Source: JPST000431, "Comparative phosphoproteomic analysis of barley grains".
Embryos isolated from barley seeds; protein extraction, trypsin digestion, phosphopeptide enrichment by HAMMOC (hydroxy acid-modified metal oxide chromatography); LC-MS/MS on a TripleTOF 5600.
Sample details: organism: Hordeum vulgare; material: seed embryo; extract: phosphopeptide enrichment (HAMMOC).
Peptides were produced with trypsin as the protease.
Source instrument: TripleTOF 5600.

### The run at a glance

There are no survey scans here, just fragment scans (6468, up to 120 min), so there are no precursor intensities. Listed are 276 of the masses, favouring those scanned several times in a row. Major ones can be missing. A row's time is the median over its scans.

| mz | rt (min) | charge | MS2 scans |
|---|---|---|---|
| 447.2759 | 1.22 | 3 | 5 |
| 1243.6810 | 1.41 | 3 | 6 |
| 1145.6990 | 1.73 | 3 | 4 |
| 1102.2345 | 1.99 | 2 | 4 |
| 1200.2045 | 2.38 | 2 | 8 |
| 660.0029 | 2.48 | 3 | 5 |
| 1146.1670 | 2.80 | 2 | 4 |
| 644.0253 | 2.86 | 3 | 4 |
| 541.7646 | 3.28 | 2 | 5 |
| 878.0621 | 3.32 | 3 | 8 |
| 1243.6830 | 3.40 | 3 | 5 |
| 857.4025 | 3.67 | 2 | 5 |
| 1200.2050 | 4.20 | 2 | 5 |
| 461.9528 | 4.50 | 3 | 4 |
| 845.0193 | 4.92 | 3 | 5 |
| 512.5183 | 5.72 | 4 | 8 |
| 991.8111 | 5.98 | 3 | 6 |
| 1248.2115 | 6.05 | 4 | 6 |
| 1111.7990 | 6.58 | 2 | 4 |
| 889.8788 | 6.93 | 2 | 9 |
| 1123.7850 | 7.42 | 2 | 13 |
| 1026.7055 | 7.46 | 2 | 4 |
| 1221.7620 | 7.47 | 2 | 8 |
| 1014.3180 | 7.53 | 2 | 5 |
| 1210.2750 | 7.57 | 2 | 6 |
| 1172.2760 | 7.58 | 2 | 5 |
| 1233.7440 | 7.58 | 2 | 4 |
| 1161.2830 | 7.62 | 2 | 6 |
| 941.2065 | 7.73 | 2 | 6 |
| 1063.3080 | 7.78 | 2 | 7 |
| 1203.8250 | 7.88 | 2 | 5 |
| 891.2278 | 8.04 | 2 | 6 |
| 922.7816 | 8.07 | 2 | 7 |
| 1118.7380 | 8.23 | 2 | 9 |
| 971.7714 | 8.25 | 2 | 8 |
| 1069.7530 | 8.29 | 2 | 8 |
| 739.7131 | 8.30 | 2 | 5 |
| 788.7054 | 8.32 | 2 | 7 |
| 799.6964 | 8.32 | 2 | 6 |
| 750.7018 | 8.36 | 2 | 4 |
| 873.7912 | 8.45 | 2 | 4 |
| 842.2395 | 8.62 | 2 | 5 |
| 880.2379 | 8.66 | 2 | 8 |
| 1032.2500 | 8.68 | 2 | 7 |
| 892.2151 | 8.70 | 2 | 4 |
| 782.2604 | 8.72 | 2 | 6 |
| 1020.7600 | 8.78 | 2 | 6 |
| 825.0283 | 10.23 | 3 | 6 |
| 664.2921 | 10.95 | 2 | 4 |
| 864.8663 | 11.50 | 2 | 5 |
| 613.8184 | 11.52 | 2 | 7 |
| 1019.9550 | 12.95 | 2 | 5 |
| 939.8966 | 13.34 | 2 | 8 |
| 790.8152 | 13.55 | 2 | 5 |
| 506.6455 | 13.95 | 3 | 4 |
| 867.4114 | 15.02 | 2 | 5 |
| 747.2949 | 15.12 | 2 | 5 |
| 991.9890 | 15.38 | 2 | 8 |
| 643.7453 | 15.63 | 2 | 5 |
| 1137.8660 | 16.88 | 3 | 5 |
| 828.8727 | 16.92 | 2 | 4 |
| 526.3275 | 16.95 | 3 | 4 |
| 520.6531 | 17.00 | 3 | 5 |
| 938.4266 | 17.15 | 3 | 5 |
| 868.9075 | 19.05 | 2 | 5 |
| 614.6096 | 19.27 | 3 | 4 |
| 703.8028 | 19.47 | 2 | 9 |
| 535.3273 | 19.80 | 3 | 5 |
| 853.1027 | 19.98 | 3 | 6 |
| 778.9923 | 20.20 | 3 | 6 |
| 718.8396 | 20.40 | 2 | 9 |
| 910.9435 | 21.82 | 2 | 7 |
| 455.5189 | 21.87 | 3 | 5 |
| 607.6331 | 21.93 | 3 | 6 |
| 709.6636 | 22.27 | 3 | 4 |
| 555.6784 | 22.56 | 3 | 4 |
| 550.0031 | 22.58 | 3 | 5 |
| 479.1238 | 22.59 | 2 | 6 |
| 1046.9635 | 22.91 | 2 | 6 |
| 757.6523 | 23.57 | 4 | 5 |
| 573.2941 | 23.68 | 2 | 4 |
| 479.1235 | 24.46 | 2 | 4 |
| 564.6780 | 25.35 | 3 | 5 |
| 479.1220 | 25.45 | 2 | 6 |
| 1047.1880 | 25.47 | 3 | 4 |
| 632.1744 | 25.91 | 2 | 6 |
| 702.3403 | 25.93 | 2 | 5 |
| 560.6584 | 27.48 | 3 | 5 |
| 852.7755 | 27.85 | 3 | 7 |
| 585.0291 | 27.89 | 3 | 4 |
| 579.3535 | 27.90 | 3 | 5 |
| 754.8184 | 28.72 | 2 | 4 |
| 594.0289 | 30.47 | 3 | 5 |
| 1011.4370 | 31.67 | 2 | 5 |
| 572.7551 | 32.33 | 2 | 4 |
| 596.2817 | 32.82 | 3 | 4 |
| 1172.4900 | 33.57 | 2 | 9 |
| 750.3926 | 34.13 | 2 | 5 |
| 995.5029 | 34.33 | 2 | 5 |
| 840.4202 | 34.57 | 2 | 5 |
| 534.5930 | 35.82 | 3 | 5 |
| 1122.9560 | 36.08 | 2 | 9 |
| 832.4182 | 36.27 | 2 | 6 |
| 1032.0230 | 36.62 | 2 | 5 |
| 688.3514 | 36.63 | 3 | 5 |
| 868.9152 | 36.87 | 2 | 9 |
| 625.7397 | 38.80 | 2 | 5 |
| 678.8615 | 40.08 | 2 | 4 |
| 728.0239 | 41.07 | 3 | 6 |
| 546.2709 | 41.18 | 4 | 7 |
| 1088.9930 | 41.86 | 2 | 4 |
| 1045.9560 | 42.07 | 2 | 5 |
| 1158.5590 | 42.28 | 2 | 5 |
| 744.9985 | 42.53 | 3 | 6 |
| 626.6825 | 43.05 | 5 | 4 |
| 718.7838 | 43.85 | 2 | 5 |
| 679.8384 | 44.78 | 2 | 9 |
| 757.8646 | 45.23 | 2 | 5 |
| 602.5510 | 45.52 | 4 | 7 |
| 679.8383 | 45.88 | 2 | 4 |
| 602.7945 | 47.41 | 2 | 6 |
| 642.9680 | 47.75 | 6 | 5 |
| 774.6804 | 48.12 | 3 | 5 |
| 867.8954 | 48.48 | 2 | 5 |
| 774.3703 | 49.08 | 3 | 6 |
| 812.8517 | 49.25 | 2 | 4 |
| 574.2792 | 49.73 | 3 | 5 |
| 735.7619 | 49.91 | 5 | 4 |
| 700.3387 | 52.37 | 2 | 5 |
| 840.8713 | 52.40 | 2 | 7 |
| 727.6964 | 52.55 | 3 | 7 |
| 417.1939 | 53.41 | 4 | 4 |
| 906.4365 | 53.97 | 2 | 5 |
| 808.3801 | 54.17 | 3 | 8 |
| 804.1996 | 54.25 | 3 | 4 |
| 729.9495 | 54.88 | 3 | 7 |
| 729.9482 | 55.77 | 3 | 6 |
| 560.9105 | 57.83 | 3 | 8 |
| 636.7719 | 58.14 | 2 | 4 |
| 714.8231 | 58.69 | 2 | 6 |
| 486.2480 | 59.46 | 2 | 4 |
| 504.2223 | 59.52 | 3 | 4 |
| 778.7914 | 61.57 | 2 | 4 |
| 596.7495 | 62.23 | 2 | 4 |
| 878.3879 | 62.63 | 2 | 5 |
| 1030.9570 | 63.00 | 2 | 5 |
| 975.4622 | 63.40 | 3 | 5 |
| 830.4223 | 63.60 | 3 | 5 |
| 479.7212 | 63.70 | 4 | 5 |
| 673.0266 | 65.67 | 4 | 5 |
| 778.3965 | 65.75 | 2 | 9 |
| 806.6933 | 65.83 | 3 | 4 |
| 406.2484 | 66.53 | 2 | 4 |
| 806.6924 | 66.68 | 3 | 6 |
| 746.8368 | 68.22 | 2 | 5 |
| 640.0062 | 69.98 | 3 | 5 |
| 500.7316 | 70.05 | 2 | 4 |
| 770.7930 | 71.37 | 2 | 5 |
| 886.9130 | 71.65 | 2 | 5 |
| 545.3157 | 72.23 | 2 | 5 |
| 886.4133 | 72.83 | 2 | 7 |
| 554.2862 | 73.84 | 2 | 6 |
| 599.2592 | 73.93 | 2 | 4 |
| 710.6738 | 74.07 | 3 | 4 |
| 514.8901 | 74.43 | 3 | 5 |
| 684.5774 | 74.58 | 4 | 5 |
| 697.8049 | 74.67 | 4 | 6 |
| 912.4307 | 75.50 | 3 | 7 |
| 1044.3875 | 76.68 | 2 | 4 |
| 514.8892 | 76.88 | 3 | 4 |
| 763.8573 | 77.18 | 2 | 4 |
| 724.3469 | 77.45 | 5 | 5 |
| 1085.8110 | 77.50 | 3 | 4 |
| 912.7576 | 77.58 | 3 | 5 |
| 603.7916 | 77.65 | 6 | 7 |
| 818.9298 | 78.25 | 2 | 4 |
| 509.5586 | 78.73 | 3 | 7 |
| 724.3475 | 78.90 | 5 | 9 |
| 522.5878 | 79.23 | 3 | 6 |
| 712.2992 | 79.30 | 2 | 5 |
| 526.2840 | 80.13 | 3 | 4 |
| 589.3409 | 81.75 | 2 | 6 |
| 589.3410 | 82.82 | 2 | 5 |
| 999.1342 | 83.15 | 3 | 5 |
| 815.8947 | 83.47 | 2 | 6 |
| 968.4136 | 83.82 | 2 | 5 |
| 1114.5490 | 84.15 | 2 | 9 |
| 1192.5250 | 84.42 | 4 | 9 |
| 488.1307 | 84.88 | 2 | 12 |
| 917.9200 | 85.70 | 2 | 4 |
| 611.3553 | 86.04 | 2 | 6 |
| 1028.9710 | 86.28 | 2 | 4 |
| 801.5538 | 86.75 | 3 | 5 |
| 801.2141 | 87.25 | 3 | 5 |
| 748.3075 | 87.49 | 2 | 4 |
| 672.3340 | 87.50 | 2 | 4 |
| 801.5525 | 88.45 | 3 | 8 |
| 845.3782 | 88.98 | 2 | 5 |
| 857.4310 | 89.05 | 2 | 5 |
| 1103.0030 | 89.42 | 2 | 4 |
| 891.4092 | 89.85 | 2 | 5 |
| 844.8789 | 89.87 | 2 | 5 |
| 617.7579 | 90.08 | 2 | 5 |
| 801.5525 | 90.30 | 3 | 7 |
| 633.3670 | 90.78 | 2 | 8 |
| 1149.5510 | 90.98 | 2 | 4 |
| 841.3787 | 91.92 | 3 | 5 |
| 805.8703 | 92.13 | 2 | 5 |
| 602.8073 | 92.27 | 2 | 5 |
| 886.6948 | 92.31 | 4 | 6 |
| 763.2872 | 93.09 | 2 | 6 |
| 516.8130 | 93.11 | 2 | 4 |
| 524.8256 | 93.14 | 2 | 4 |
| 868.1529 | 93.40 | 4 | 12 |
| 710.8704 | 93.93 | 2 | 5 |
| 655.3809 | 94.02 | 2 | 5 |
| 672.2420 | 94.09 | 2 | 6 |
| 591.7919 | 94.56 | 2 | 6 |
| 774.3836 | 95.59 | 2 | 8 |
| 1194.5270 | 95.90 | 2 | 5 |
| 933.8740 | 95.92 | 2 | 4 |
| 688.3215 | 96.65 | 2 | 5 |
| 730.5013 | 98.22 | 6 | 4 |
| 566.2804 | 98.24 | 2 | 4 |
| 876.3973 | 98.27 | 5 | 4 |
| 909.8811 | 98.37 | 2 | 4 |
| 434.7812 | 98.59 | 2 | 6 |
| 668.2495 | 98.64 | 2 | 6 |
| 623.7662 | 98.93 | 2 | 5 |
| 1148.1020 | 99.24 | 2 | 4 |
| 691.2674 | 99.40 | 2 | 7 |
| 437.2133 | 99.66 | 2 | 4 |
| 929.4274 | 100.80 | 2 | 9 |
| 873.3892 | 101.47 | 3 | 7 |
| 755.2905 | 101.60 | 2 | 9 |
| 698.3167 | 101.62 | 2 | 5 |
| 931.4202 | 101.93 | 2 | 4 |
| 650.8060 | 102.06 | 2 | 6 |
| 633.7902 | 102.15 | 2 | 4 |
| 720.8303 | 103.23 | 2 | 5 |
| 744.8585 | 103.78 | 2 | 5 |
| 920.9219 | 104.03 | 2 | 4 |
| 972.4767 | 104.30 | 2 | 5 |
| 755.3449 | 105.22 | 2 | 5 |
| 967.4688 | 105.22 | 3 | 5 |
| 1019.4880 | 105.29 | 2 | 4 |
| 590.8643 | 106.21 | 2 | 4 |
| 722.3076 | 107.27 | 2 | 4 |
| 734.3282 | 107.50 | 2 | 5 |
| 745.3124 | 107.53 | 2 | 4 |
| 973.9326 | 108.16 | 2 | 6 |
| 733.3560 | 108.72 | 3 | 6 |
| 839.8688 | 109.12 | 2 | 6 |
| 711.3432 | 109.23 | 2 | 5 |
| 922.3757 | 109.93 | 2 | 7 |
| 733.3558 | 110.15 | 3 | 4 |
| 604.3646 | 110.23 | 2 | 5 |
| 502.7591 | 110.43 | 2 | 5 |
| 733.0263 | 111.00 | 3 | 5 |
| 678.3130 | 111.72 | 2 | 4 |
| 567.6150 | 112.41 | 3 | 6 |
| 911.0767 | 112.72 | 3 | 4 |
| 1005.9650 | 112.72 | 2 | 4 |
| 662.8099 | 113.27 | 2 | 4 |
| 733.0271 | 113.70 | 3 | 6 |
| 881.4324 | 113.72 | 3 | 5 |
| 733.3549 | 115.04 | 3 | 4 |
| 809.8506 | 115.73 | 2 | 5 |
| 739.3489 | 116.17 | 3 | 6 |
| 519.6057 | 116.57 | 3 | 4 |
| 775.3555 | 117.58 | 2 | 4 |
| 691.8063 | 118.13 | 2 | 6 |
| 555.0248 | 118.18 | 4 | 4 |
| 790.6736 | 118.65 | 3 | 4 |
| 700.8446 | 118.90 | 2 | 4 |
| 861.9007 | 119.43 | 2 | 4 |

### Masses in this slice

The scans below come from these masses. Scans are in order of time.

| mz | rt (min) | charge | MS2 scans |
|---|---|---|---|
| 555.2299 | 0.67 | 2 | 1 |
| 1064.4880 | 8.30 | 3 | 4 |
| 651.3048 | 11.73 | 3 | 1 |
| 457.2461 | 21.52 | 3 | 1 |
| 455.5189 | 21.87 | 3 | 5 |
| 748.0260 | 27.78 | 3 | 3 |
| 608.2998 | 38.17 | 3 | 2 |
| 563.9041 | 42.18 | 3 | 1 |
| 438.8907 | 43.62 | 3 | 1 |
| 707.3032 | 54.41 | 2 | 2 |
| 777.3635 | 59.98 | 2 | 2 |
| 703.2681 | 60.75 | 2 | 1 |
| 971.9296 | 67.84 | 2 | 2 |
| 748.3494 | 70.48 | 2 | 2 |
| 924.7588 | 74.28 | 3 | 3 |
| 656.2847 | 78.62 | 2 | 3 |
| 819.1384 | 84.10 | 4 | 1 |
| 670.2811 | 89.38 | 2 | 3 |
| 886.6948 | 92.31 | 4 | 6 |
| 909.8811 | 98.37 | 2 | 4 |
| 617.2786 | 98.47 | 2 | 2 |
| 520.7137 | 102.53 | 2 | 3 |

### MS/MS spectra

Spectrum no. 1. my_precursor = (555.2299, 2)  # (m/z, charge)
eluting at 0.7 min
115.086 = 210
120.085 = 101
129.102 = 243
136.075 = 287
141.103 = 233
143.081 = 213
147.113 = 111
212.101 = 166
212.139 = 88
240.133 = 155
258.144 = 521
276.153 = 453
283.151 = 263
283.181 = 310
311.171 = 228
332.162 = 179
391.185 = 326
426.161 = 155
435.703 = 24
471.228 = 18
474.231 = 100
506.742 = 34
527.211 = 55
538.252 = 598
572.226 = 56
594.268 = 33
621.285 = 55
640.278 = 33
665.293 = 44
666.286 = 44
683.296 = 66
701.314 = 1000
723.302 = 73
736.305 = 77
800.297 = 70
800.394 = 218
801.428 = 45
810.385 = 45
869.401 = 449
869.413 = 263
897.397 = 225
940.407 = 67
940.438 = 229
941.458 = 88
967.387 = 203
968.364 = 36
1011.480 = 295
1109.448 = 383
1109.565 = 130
Peaks accounted for:
a2 115.086
y1-H2O 129.102
imm. Y 136.075
b2 143.081
y1 147.113
b3-H3PO4 212.101
y2-H2O 258.144
y2 276.153
b4-H3PO4 311.171
y3 391.185
b5-H3PO4 474.231
y4 538.252
y5-H2O 683.296
y5 701.314
y6 800.394
y7-H3PO4 869.401
y8-H3PO4 940.438
y7 967.387
Rank 1: AAS(ph)VYFDEK, probability 0.99

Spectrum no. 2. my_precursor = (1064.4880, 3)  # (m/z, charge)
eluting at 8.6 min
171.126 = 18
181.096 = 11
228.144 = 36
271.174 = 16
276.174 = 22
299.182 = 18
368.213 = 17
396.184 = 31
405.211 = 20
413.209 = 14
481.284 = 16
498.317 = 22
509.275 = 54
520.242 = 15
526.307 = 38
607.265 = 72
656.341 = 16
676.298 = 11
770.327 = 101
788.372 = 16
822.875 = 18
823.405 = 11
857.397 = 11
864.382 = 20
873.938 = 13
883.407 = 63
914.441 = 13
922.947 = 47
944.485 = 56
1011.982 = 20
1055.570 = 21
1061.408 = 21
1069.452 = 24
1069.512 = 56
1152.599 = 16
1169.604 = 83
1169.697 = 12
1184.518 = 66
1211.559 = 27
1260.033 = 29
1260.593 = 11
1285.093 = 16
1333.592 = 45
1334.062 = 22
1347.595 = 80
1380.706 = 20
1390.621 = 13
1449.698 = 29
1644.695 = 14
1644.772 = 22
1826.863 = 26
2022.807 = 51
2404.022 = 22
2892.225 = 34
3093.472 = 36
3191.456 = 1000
Peaks accounted for:
b5-NH3 396.184
y3 405.211
b5 413.209
b6-NH3 509.275
y4 520.242
b6 526.307
y5 607.265
b7-NH3 656.341
y6 770.327
b15²⁺ 822.875
y14-H3PO4²⁺ 857.397
b16-H2O²⁺ 864.382
b17-H3PO4²⁺ 873.938
y7 883.407
b17-NH3²⁺ 914.441
b17²⁺ 922.947
b9 944.485
y8 1069.512
b11-NH3 1152.599
b11 1169.604
y9 1184.518
b21²⁺ 1211.559
y20²⁺ 1260.033
y21²⁺ 1333.592
y10 1347.595
b13 1380.706
b14-H3PO4 1449.698
b15 1644.772
b17-H2O 1826.863
y19 2404.022
prec 3191.456
Rank 1: GLGANLFDRPQPNS(ph)PTVYDWLYSDETR, probability 0.99

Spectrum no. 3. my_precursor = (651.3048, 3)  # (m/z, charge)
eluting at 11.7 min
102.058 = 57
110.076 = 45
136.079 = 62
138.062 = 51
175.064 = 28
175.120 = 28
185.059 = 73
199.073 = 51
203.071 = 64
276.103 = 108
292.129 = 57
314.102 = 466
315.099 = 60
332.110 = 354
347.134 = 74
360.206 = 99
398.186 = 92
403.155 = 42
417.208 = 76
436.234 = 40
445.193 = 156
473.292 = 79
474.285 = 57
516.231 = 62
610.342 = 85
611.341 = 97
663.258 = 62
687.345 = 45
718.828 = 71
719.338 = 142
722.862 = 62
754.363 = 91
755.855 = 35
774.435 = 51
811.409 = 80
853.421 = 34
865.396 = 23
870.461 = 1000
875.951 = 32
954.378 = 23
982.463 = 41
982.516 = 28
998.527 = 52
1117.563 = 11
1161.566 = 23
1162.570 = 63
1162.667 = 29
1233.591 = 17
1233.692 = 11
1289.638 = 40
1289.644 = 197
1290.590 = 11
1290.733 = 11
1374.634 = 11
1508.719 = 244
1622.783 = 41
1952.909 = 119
Peaks accounted for:
y1 175.120
b2-H2O 185.059
int(AM(ox)G) 276.103
int(YQ) 292.129
b3-H2O 314.102
b3 332.110
y3 360.206
int(PYH) 398.186
int(HLAN) 436.234
b4 445.193
y4 473.292
b5 516.231
y5 610.342
b6 663.258
y12²⁺ 718.828
y13²⁺ 754.363
y7-NH3 853.421
y7 870.461
b9 954.378
y8 998.527
y9 1161.566
y11 1289.638
Rank 1: DSEIAM(ox)GAYQPYHLANR, probability 0.99

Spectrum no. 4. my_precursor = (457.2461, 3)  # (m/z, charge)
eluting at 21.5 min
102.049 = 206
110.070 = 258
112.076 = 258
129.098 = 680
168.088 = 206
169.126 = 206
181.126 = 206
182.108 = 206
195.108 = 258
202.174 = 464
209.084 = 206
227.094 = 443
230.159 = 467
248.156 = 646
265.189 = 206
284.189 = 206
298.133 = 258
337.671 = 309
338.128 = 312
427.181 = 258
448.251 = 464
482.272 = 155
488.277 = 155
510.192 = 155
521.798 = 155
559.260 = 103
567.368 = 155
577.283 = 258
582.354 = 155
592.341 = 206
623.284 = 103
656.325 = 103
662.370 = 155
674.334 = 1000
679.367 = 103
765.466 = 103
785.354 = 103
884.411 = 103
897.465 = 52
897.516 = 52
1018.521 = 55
Peaks accounted for:
y2 248.156
b5²⁺ 284.189
y6²⁺ 337.671
int(EPEA) 427.181
b5 567.368
y5 577.283
y6-H2O 656.325
y6 674.334
b6-NH3 679.367
y7-H2O 785.354
Rank 1: NKKPVEPEAETK, probability 0.90

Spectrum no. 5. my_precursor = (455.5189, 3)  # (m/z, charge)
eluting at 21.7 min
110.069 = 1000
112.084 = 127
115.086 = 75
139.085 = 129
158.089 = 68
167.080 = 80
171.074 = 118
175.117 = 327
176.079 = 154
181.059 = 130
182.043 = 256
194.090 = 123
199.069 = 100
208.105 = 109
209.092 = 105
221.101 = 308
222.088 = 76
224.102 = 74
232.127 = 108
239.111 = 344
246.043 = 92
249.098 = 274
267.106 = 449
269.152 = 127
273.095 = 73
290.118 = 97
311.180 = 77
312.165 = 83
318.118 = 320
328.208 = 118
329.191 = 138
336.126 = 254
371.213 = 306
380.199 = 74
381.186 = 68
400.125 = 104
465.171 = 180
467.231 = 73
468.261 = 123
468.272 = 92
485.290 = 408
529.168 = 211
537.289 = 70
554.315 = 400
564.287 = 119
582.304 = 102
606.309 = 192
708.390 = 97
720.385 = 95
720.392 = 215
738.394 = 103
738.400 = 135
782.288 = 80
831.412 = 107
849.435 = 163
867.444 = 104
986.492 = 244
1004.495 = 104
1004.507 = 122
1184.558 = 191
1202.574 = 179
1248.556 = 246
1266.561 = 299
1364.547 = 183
Peaks accounted for:
imm. H 110.069
y1 175.117
b2-CH4SO 199.069
y3-NH3 371.213
b3 400.125
b4-CH4SO 465.171
y4-NH3 468.272
y4 485.290
b4 529.168
y5-H3PO4 554.315
y7-H3PO4 738.400
b7-H3PO4 782.288
y8-H3PO4 867.444
y9-H3PO4 1004.507
prec 1364.547
Rank 1: DM(ox)HEPSS(ph)PGRR, probability 0.90; alternatively DM(ox)HEPS(ph)SPGRR, probability 0.05

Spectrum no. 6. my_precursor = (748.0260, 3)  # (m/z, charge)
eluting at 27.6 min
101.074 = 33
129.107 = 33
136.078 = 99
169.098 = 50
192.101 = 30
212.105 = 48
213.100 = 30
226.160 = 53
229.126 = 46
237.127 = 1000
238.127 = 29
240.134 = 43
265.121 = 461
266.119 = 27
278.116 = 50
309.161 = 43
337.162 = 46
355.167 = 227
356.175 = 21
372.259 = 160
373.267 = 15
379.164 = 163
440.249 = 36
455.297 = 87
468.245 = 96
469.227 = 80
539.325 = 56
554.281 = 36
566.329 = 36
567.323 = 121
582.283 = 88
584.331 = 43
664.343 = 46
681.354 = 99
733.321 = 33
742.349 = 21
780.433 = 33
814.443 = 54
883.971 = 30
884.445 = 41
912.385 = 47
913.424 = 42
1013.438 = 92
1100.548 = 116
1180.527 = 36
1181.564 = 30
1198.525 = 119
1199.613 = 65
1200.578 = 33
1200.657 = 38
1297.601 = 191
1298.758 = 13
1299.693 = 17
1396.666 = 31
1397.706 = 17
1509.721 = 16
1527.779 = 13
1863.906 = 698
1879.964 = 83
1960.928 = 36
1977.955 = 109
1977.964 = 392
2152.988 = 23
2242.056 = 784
Peaks accounted for:
imm. Y 136.078
int(PA) 169.098
a2 237.127
int(PAA) 240.134
b2 265.121
int(YN) 278.116
y3 372.259
b3 379.164
y4-H3PO4 455.297
int(PAADL) 468.245
y5-H3PO4 584.331
b7 733.321
prec-NH3³⁺ 742.349
y7-H3PO4 814.443
y8 1013.438
y10-H3PO4 1100.548
y10-H2O 1180.527
y10 1198.525
y11-H3PO4 1199.613
y11 1297.601
y12 1396.666
y17 1863.906
y18-H3PO4 1879.964
y18-NH3 1960.928
y18 1977.955
prec 2242.056
Rank 1: TYNPAADLVVGQTTEET(ph)PKK, probability 0.98

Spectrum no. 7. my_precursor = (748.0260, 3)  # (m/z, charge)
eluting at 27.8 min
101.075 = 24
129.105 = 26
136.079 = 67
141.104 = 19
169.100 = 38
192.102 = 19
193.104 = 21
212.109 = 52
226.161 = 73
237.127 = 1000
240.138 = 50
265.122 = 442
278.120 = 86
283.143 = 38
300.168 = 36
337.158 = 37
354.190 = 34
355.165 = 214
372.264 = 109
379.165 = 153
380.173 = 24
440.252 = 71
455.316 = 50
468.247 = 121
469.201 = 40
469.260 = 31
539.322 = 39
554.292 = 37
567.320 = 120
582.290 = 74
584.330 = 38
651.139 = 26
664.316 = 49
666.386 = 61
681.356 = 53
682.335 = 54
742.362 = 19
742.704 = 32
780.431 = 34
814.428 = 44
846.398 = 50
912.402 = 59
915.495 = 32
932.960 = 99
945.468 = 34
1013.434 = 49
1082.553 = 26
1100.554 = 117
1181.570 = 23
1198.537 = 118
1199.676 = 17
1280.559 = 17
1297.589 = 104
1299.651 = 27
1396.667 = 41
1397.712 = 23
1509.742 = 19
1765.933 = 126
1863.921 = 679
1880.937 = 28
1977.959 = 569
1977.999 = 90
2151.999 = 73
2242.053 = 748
Same precursor as scan 6 and at about the same time. Recurring here: that scan's b2, b3, y3, y10, y11, y12, y17 and y18.
Peaks accounted for:
a2 237.127
b2 265.122
y3 372.264
b3 379.165
int(PAADL) 468.247
y5-H3PO4 584.330
y5-H2O 664.316
prec-NH3³⁺ 742.362
y7-H3PO4 814.428
b8 846.398
y7 912.402
y8-H3PO4 915.495
b9 945.468
y10-H3PO4 1100.554
y10 1198.537
y11-NH3 1280.559
y11 1297.589
y12 1396.667
y13 1509.742
y17-H3PO4 1765.933
y17 1863.921
y18 1977.959
prec 2242.053
Rank 1: TYNPAADLVVGQTTEET(ph)PKK, probability 0.95

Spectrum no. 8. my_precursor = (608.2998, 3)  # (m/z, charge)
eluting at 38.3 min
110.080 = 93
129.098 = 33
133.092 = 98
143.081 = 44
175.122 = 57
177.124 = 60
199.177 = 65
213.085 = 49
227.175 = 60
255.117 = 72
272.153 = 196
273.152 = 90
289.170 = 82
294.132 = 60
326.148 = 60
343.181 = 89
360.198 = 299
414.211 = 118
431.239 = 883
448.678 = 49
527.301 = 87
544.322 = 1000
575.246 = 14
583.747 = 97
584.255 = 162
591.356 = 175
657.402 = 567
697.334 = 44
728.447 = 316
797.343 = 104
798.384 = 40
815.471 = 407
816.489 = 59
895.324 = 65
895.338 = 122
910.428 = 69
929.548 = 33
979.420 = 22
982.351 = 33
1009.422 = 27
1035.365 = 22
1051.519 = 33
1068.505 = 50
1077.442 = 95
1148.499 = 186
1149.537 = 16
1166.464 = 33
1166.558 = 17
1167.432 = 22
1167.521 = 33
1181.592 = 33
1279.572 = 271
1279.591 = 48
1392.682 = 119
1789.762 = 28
Peaks accounted for:
int(AA) 143.081
y1 175.122
int(LI) 227.175
y3 360.198
y4-NH3 414.211
y4 431.239
y5-NH3 527.301
y5 544.322
b10-NH3²⁺ 575.246
b10²⁺ 583.747
y6 657.402
y7 728.447
b7-H3PO4 797.343
y8 815.471
b7 895.338
b8-H3PO4 910.428
b10-H3PO4 1068.505
b9-H2O 1077.442
b10-H2O 1148.499
b11-H3PO4 1181.592
b11 1279.572
b12 1392.682
Rank 1: KYHSS(ph)PDISALIAANR, probability 0.65; alternatively KYHS(ph)SPDISALIAANR, probability 0.25; alternatively KY(ph)HSSPDISALIAANR, probability 0.10

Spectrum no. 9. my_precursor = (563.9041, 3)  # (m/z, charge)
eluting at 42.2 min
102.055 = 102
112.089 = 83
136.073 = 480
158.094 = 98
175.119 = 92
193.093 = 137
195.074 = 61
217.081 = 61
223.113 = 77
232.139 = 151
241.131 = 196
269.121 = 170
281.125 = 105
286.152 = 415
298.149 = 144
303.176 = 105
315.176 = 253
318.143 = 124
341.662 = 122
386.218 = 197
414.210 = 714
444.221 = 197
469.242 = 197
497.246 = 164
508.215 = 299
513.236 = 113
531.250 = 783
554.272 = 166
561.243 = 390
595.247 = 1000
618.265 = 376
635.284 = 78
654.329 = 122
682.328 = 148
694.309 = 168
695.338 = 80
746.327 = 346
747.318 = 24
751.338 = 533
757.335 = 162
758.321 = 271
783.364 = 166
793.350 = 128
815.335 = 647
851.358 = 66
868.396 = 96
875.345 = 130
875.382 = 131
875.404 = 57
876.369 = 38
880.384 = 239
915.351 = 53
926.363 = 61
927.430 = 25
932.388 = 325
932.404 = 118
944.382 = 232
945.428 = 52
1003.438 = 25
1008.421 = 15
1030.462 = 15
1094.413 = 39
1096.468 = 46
Peaks accounted for:
imm. E 102.055
imm. Y 136.073
y1-NH3 158.094
y1 175.119
int(SE) 217.081
y2 232.139
b2-NH3 269.121
b4²⁺ 281.125
b2 286.152
y3-CH4SO 315.176
a3 386.218
b3 414.210
y4-CH4SO 444.221
b4-CH4SO 497.246
y4 508.215
y5-CH4SO 531.250
b5-CH4SO 554.272
b4 561.243
y5 595.247
b5 618.265
b6-CH4SO 682.328
b6 746.327
y7-CH4SO 751.338
y6 758.321
y7 815.335
b8-CH4SO 868.396
b7 875.382
y8-CH4SO 880.384
b8-NH3 915.351
y8-H2O 926.363
b8 932.388
y8 944.382
Rank 1: REQM(ox)GQEGYSEM(ox)GR, probability 0.99

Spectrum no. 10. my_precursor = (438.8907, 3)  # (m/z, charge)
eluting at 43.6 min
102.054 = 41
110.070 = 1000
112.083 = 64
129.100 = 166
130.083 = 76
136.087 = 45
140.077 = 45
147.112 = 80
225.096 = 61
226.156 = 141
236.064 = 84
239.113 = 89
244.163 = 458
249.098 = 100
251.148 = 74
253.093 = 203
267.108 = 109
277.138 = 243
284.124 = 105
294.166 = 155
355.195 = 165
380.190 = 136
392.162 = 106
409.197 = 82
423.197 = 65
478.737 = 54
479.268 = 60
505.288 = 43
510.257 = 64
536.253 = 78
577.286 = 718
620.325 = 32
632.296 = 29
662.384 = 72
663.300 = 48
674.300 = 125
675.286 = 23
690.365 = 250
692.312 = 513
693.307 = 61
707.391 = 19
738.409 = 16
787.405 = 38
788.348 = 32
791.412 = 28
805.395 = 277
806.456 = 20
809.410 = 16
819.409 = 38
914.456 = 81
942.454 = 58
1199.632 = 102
Peaks accounted for:
imm. E 102.054
imm. H 110.070
y1 147.112
a2 225.096
y2-H2O 226.156
int(HE-CO) 239.113
y2 244.163
int(HE-H2O) 249.098
b2 253.093
int(HE) 267.108
int(PAD) 284.124
int(HR) 294.166
y3-H2O 355.195
b3-NH3 392.162
b3 409.197
b9²⁺ 536.253
b5 577.286
b6-H2O 674.300
b6-NH3 675.286
b6 692.312
y7-H2O 791.412
b7 805.395
y7 809.410
a8 914.456
b8 942.454
y10 1199.632
Rank 1: DHRPADLHEPK, probability 0.99

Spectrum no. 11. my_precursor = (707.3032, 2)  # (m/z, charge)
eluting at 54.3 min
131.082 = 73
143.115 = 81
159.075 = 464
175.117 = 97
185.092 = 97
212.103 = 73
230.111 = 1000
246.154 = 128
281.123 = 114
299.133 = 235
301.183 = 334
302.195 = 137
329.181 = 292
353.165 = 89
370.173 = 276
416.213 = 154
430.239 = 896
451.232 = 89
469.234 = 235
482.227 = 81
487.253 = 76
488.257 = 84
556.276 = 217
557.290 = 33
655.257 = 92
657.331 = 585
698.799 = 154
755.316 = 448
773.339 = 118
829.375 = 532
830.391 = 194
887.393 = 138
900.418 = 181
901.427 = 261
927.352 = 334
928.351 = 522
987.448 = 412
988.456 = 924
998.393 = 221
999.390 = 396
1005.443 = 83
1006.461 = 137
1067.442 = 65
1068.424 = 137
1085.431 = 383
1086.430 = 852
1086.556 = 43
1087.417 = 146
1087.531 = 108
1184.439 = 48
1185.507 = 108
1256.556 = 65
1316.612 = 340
Peaks accounted for:
a2 131.082
b2 159.075
y1 175.117
int(PS) 185.092
b3-H2O 212.103
b3 230.111
y2 246.154
b4 329.181
b5 416.213
y4 430.239
b6-H2O 469.234
b6 487.253
y6-H3PO4 556.276
y7-H3PO4 657.331
prec-NH3²⁺ 698.799
y7 755.316
y9-H3PO4 829.375
y10-H3PO4 900.418
y9 927.352
y11-H3PO4 987.448
y10 998.393
y11 1085.431
Rank 1: TGAVSAGDTGS(ph)PSAR, probability 0.95

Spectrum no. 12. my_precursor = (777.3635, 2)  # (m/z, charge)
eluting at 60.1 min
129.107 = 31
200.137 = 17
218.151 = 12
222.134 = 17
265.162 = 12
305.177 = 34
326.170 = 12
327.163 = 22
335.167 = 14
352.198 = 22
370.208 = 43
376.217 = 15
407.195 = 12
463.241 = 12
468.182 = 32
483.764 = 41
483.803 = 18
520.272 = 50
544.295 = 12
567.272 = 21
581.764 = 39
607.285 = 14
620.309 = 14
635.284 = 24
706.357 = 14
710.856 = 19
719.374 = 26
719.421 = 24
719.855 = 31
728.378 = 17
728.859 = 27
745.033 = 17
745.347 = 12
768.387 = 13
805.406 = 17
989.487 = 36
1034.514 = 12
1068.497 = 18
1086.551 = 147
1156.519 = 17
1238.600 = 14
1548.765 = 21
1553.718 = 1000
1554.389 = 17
Peaks accounted for:
b2 200.137
y2 218.151
y3 305.177
b4-H3PO4 370.208
y4 376.217
b4 468.182
y6 520.272
int(PPSAVD) 567.272
prec-H3PO4²⁺ 728.378
y9 805.406
y11 989.487
y12 1086.551
b14-H3PO4 1238.600
prec 1553.718
Rank 1: AKTS(ph)PPSAVDGSASAK, probability 0.85; alternatively AKT(ph)SPPSAVDGSASAK, probability 0.10

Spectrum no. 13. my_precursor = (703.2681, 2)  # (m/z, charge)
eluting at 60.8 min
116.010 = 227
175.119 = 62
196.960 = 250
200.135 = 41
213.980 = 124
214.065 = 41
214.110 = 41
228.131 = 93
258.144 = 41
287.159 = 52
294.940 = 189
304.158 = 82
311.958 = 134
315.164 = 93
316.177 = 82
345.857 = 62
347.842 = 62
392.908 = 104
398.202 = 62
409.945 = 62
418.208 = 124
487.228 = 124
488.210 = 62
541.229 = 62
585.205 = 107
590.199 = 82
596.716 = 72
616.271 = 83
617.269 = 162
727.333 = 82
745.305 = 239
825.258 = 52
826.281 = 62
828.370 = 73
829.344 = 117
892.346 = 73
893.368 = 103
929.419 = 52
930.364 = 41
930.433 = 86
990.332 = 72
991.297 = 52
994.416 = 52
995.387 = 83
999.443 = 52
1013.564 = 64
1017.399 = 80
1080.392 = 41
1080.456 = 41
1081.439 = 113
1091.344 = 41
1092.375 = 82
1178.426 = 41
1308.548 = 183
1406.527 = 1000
Peaks accounted for:
y1 175.119
b3 228.131
int(GLS) 258.144
y2 304.158
b4 315.164
b5-H2O 398.202
y4 418.208
y5-H3PO4 487.228
y5 585.205
y6-H3PO4 616.271
y7-H3PO4 745.305
y8-H3PO4 892.346
y8 990.332
y10 1178.426
Rank 1: GGLSTM(ox)EES(ph)GGER, probability 0.99

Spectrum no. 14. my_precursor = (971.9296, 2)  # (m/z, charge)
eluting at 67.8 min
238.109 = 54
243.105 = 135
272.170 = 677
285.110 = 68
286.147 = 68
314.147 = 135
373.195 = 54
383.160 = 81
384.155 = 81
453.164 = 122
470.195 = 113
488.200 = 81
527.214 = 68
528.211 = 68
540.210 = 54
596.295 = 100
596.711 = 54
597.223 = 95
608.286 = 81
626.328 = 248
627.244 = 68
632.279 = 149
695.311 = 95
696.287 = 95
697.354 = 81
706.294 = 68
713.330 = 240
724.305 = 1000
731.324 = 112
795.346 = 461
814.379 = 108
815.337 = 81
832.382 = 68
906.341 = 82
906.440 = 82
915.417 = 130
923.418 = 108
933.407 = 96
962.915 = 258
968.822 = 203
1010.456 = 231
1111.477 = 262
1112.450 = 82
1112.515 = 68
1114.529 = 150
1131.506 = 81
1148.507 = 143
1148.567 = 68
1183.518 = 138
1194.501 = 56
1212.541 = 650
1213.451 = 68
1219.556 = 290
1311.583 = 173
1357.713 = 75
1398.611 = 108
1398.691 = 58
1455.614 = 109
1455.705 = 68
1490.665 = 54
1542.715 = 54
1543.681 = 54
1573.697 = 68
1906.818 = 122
Peaks accounted for:
b3 243.105
y2 272.170
a4 286.147
b4 314.147
b5-H2O 383.160
b5-NH3 384.155
b6-H2O 470.195
b7-H2O 527.214
b7-NH3 528.211
y4 540.210
y6-H3PO4 626.328
y5 627.244
y7-H3PO4 697.354
y6-H2O 706.294
b9-H2O 713.330
y6 724.305
b9 731.324
y7 795.346
b10-H2O 814.379
b10-NH3 815.337
b10 832.382
b11-H2O 915.417
prec-H2O²⁺ 962.915
y10 1111.477
y11-H3PO4 1114.529
b13-NH3 1131.506
b13 1148.507
y11-H2O 1194.501
y11 1212.541
b14 1219.556
y12 1311.583
y13 1398.611
b17 1490.665
b18-H3PO4 1573.697
Rank 1: GANASSGSVTTSQAPSST(ph)PR, probability 0.85; alternatively GANASSGSVTTSQAPSS(ph)TPR, probability 0.10

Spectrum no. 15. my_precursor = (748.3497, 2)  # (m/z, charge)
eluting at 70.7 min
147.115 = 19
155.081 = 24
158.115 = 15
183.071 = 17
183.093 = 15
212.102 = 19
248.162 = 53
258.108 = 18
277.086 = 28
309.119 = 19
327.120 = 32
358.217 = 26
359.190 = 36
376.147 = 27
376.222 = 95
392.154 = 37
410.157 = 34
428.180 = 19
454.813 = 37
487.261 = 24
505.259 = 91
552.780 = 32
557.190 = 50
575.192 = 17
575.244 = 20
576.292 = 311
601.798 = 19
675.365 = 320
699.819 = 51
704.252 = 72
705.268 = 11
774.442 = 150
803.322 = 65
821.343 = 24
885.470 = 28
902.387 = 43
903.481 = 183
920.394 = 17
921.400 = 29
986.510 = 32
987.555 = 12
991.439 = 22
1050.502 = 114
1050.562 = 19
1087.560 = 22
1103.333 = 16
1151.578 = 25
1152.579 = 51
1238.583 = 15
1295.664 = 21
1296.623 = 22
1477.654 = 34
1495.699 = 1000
Peaks accounted for:
y1 147.115
y2 248.162
b3 258.108
int(M(ox)E) 277.086
y3-NH3 359.190
y3 376.222
b5-H2O 428.180
y4 505.259
y5 576.292
y6 675.365
b7-H2O 704.252
y7 774.442
b8-H2O 803.322
b8 821.343
y8-H2O 885.470
b9-H2O 902.387
y8 903.481
b9 920.394
y9-CH4SO 986.510
b10 991.439
y9 1050.502
y10-CH4SO 1087.560
y10 1151.578
y11 1238.583
prec 1495.699
Rank 1: EAGSTM(ox)EVVAEQTK, probability 0.99

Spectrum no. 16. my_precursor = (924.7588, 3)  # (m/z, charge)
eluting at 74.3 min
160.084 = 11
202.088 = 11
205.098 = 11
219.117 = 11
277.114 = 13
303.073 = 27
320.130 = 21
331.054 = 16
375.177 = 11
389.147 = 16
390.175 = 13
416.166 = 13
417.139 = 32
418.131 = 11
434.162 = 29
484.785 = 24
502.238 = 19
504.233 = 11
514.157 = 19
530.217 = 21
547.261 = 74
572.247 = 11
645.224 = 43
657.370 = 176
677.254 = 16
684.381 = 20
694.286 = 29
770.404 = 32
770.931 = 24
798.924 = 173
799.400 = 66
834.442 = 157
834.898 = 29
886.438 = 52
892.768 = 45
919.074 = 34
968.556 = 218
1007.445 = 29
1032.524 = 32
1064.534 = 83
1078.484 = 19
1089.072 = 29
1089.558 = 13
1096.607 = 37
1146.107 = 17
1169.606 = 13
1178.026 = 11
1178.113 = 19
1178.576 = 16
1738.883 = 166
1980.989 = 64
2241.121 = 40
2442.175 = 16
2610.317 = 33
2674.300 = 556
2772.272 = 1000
Peaks accounted for:
a2 303.073
b3-H3PO4 320.130
b4-H3PO4 434.162
y9²⁺ 484.785
b5-H3PO4 547.261
b5 645.224
y6 657.370
y12²⁺ 684.381
b6-H3PO4 694.286
y14²⁺ 770.404
y16²⁺ 834.442
prec-NH3³⁺ 919.074
y9 968.556
b9-H3PO4 1007.445
y20-CH4SO²⁺ 1032.524
y20²⁺ 1064.534
b10-H3PO4 1078.484
y10 1096.607
y22²⁺ 1178.113
y17 1738.883
y19 1980.989
y21 2241.121
y23 2442.175
prec 2772.272
Rank 1: S(ph)YSNLM(ox)ELAAGGDRDQPTLPSLGQR, probability 0.70; alternatively SYS(ph)NLM(ox)ELAAGGDRDQPTLPSLGQR, probability 0.30

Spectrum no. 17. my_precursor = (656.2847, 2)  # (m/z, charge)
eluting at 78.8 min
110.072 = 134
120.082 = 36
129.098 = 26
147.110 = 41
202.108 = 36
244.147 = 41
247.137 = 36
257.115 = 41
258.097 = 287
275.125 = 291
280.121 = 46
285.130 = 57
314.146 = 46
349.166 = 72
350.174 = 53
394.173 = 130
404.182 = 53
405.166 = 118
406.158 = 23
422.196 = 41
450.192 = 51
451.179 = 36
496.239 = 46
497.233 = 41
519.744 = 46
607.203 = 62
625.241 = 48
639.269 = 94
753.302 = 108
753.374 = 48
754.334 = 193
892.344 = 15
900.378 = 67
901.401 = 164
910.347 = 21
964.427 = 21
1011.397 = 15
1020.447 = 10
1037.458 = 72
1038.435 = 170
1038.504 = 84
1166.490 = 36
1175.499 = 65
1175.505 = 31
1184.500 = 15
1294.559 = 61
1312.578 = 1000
Peaks accounted for:
imm. H 110.072
imm. F 120.082
y1 147.110
b2-H2O 257.115
b2 275.125
y3 349.166
b3-H2O 394.173
y4 496.239
y6 753.302
y7 900.378
y8 1037.458
Rank 1: HHHFPC(cam)FSDK, probability 0.99

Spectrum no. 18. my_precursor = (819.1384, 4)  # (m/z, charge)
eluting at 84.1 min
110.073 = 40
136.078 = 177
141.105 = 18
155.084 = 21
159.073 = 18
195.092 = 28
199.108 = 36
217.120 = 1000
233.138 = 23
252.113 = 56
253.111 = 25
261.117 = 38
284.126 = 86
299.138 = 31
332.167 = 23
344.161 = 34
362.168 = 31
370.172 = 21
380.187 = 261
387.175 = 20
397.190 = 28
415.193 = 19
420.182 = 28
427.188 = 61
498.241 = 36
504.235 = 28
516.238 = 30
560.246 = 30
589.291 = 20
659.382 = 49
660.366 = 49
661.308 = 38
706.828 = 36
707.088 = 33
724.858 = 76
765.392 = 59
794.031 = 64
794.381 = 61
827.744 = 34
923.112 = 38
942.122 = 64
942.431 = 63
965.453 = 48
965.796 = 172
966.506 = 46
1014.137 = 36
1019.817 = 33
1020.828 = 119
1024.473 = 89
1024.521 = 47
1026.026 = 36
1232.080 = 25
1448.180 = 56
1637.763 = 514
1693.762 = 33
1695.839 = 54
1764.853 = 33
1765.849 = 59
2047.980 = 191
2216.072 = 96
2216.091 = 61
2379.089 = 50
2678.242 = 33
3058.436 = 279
Peaks accounted for:
imm. H 110.073
imm. Y 136.078
int(GP) 155.084
y2-H2O 199.108
y2 217.120
int(PAD) 284.126
y3-H2O 362.168
y3 380.187
b5 504.235
y9 794.381
b31³⁺ 965.453
b32³⁺ 1019.817
b21²⁺ 1024.473
b25-NH3²⁺ 1232.080
b18 1764.853
b18 13C 1765.849
b21 2047.980
b23 2216.072
b24 2379.089
b28-NH3 2678.242
Rank 1: HGTAHTGPHGHHRPAAAAPADPAYTGTGAGAYPT, probability 0.60

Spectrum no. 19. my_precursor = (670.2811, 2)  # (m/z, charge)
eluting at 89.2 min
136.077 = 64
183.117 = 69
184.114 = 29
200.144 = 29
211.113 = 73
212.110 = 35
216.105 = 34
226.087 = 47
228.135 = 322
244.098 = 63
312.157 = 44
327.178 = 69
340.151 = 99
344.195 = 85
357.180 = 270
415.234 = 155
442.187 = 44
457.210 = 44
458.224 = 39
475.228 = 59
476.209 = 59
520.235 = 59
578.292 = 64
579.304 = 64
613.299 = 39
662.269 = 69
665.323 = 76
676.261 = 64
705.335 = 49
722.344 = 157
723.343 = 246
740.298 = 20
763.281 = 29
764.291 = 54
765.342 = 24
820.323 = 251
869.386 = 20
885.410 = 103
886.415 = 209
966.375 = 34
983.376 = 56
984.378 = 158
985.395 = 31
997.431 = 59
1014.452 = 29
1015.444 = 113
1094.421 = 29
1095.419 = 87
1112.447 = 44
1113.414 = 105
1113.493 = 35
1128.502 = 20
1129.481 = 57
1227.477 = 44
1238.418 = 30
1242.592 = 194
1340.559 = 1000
Peaks accounted for:
imm. Y 136.077
b2 228.135
b3-NH3 340.151
y3-H3PO4 344.195
b3 357.180
y4-H3PO4 415.234
b4 520.235
y5-H3PO4 578.292
y6-H3PO4 665.323
y5 676.261
y7-H3PO4 722.344
y7 820.323
y8-H3PO4 885.410
y8-NH3 966.375
y8 983.376
y9-H3PO4 1014.452
y9-H2O 1094.421
y9-NH3 1095.419
y9 1112.447
y10-H3PO4 1128.502
Rank 1: LNEYGSYAS(ph)QK, probability 0.99

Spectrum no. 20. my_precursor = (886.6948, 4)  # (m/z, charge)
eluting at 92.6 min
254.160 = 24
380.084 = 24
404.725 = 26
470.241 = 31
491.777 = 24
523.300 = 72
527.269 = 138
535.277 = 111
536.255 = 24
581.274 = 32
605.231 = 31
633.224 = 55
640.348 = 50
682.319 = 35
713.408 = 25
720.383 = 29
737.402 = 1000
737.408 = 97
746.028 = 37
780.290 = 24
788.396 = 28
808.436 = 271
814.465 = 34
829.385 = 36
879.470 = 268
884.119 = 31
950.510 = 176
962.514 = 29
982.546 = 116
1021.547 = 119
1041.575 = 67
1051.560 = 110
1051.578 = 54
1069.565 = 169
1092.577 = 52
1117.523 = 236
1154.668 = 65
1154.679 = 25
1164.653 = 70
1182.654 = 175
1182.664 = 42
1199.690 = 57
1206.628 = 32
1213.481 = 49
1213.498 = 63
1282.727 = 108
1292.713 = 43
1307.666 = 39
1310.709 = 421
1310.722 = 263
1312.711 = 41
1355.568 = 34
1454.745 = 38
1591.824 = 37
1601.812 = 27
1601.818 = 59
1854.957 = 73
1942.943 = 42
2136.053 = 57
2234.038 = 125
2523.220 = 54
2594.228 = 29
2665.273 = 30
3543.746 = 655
Peaks accounted for:
int(PR) 254.160
int(PDS(ph)) 380.084
y8²⁺ 404.725
y4 470.241
b10²⁺ 491.777
b5 523.300
y5 527.269
int(PDS(ph)PGV) 633.224
y6 640.348
y7-NH3 720.383
y7 737.408
y8 808.436
b8 814.465
y9 879.470
y10 950.510
y20-H3PO4²⁺ 962.514
b10 982.546
y11 1021.547
a11 1041.575
b11-H2O 1051.560
b11 1069.565
y12 1092.577
y22²⁺ 1117.523
a12 1154.668
b12-H2O 1164.653
b12 1182.664
y13 1206.628
a13 1282.727
b13-H2O 1292.713
y14 1307.666
b13 1310.722
y15 1454.745
b16-H3PO4 1591.824
y16 1601.818
y19 1854.957
b19 1942.943
y22-H3PO4 2136.053
y22 2234.038
b24 2523.220
b25 2594.228
b26 2665.273
prec 3543.746
Rank 1: APTPRPPPPASLQPDS(ph)PGVFFTNAAAAAPLGSAHR, probability 0.99

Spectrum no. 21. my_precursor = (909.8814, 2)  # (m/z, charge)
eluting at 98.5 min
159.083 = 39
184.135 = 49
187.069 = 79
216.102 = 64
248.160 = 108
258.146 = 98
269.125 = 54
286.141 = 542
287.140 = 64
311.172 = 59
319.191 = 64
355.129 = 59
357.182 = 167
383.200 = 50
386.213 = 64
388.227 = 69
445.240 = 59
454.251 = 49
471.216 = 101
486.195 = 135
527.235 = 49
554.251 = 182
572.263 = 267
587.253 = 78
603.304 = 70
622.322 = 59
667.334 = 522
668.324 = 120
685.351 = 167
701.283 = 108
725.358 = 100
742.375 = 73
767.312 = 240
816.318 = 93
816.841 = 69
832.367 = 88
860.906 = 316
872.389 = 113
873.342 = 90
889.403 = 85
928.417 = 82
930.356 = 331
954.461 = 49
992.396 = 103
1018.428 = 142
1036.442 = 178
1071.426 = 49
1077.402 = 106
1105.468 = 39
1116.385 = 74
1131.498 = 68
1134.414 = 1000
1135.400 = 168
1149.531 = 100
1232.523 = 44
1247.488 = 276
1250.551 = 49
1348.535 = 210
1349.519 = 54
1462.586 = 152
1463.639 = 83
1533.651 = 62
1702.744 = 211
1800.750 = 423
Peaks accounted for:
b2 187.069
y2 248.160
a3 258.146
b3 286.141
y3 319.191
b4 357.182
y4-H3PO4 388.227
b5 471.216
y4 486.195
b6-H2O 554.251
b6 572.263
y5 587.253
y6-H3PO4 603.304
b7-H2O 667.334
b7-NH3 668.324
b7 685.351
y6 701.283
b8-NH3 725.358
b8 742.375
y15²⁺ 767.312
y7 816.318
y16²⁺ 816.841
y9-H3PO4 832.367
prec-H3PO4²⁺ 860.906
b9-NH3 872.389
y8 873.342
b9 889.403
b10-H2O 928.417
y9 930.356
y11-H3PO4 1036.442
y10 1077.402
y11-H2O 1116.385
y11 1134.414
y12-H3PO4 1149.531
b13 1232.523
y12 1247.488
y13-H3PO4 1250.551
y13 1348.535
y14 1462.586
y15 1533.651
Rank 1: DAVANTLGM(ox)GGDNTS(ph)ATK, probability 0.90; alternatively DAVANTLGM(ox)GGDNTSAT(ph)K, probability 0.05

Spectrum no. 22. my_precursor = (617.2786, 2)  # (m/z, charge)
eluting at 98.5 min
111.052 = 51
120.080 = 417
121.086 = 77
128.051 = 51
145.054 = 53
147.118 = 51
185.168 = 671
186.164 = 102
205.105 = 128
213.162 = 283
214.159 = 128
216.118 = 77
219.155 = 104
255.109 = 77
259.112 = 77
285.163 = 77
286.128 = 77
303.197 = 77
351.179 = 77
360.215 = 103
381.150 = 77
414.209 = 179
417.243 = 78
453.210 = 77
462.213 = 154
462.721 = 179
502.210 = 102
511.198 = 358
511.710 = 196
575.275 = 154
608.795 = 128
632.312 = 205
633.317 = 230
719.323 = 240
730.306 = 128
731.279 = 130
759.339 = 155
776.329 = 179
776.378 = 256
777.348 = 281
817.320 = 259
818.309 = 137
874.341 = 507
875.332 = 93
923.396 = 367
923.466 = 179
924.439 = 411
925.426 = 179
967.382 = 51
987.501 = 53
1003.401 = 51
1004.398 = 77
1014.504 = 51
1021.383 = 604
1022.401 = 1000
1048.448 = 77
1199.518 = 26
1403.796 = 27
Peaks accounted for:
imm. F 120.080
a2 185.168
b2 213.162
b4 417.243
y10-H3PO4²⁺ 462.213
y10²⁺ 511.198
y6-H3PO4 575.275
y7-H3PO4 632.312
y8-H3PO4 719.323
y8 817.320
y9 874.341
y10-H2O 1003.401
y10 1021.383
Rank 1: LVFGSGGSQSS(ph)K, probability 0.65; alternatively LVFGSGGSQS(ph)SK, probability 0.15

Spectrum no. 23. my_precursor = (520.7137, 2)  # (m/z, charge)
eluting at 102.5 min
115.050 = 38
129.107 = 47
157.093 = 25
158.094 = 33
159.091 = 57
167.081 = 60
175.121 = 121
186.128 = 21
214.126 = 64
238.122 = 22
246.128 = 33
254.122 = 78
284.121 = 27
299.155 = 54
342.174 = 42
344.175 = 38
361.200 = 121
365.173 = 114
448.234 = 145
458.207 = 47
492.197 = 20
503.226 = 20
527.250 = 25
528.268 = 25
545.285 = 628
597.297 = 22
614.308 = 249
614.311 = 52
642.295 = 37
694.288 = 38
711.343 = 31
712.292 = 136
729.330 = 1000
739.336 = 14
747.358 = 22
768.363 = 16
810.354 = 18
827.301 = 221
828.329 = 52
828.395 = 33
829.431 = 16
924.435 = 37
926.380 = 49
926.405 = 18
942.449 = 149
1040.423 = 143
Peaks accounted for:
b2 115.050
y1-NH3 158.094
imm. W 159.091
y1 175.121
y2-NH3 344.175
y2 361.200
y6-H3PO4²⁺ 365.173
y3 448.234
y8²⁺ 492.197
y4 545.285
y5-H3PO4 614.308
y5 712.292
y6-H3PO4 729.330
y6 827.301
y7-H3PO4 828.395
y7 926.380
prec 1040.423
Rank 1: GGVDS(ph)PSWR, probability 0.99

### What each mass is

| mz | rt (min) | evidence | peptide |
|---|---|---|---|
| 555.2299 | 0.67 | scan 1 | AAS(ph)VYFDEK |
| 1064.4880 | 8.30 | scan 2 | GLGANLFDRPQPNS(ph)PTVYDWLYSDETR |
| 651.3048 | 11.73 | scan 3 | DSEIAM(ox)GAYQPYHLANR |
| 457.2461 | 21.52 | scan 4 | NKKPVEPEAETK |
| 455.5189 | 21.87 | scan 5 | DM(ox)HEPSS(ph)PGRR (site uncertain) |
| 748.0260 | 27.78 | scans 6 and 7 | TYNPAADLVVGQTTEET(ph)PKK |
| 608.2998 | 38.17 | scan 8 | KYHSS(ph)PDISALIAANR (site uncertain) |
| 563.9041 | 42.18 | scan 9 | REQM(ox)GQEGYSEM(ox)GR |
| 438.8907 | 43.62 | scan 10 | DHRPADLHEPK |
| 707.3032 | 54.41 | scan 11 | TGAVSAGDTGS(ph)PSAR |
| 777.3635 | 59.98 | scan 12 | AKTS(ph)PPSAVDGSASAK (site uncertain) |
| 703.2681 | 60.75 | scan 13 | GGLSTM(ox)EES(ph)GGER |
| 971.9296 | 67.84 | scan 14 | GANASSGSVTTSQAPSST(ph)PR (site uncertain) |
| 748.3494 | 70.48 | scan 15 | EAGSTM(ox)EVVAEQTK |
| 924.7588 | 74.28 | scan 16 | S(ph)YSNLM(ox)ELAAGGDRDQPTLPSLGQR (site uncertain) |
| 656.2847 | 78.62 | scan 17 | HHHFPC(cam)FSDK |
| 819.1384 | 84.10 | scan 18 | HGTAHTGPHGHHRPAAAAPADPAYTGTGAGAYPT (uncertain) |
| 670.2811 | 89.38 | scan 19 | LNEYGSYAS(ph)QK |
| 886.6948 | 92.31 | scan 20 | APTPRPPPPASLQPDS(ph)PGVFFTNAAAAAPLGSAHR |
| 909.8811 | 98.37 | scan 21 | DAVANTLGM(ox)GGDNTS(ph)ATK (site uncertain) |
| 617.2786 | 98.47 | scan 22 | LVFGSGGSQSS(ph)K (uncertain) |
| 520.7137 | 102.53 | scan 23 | GGVDS(ph)PSWR |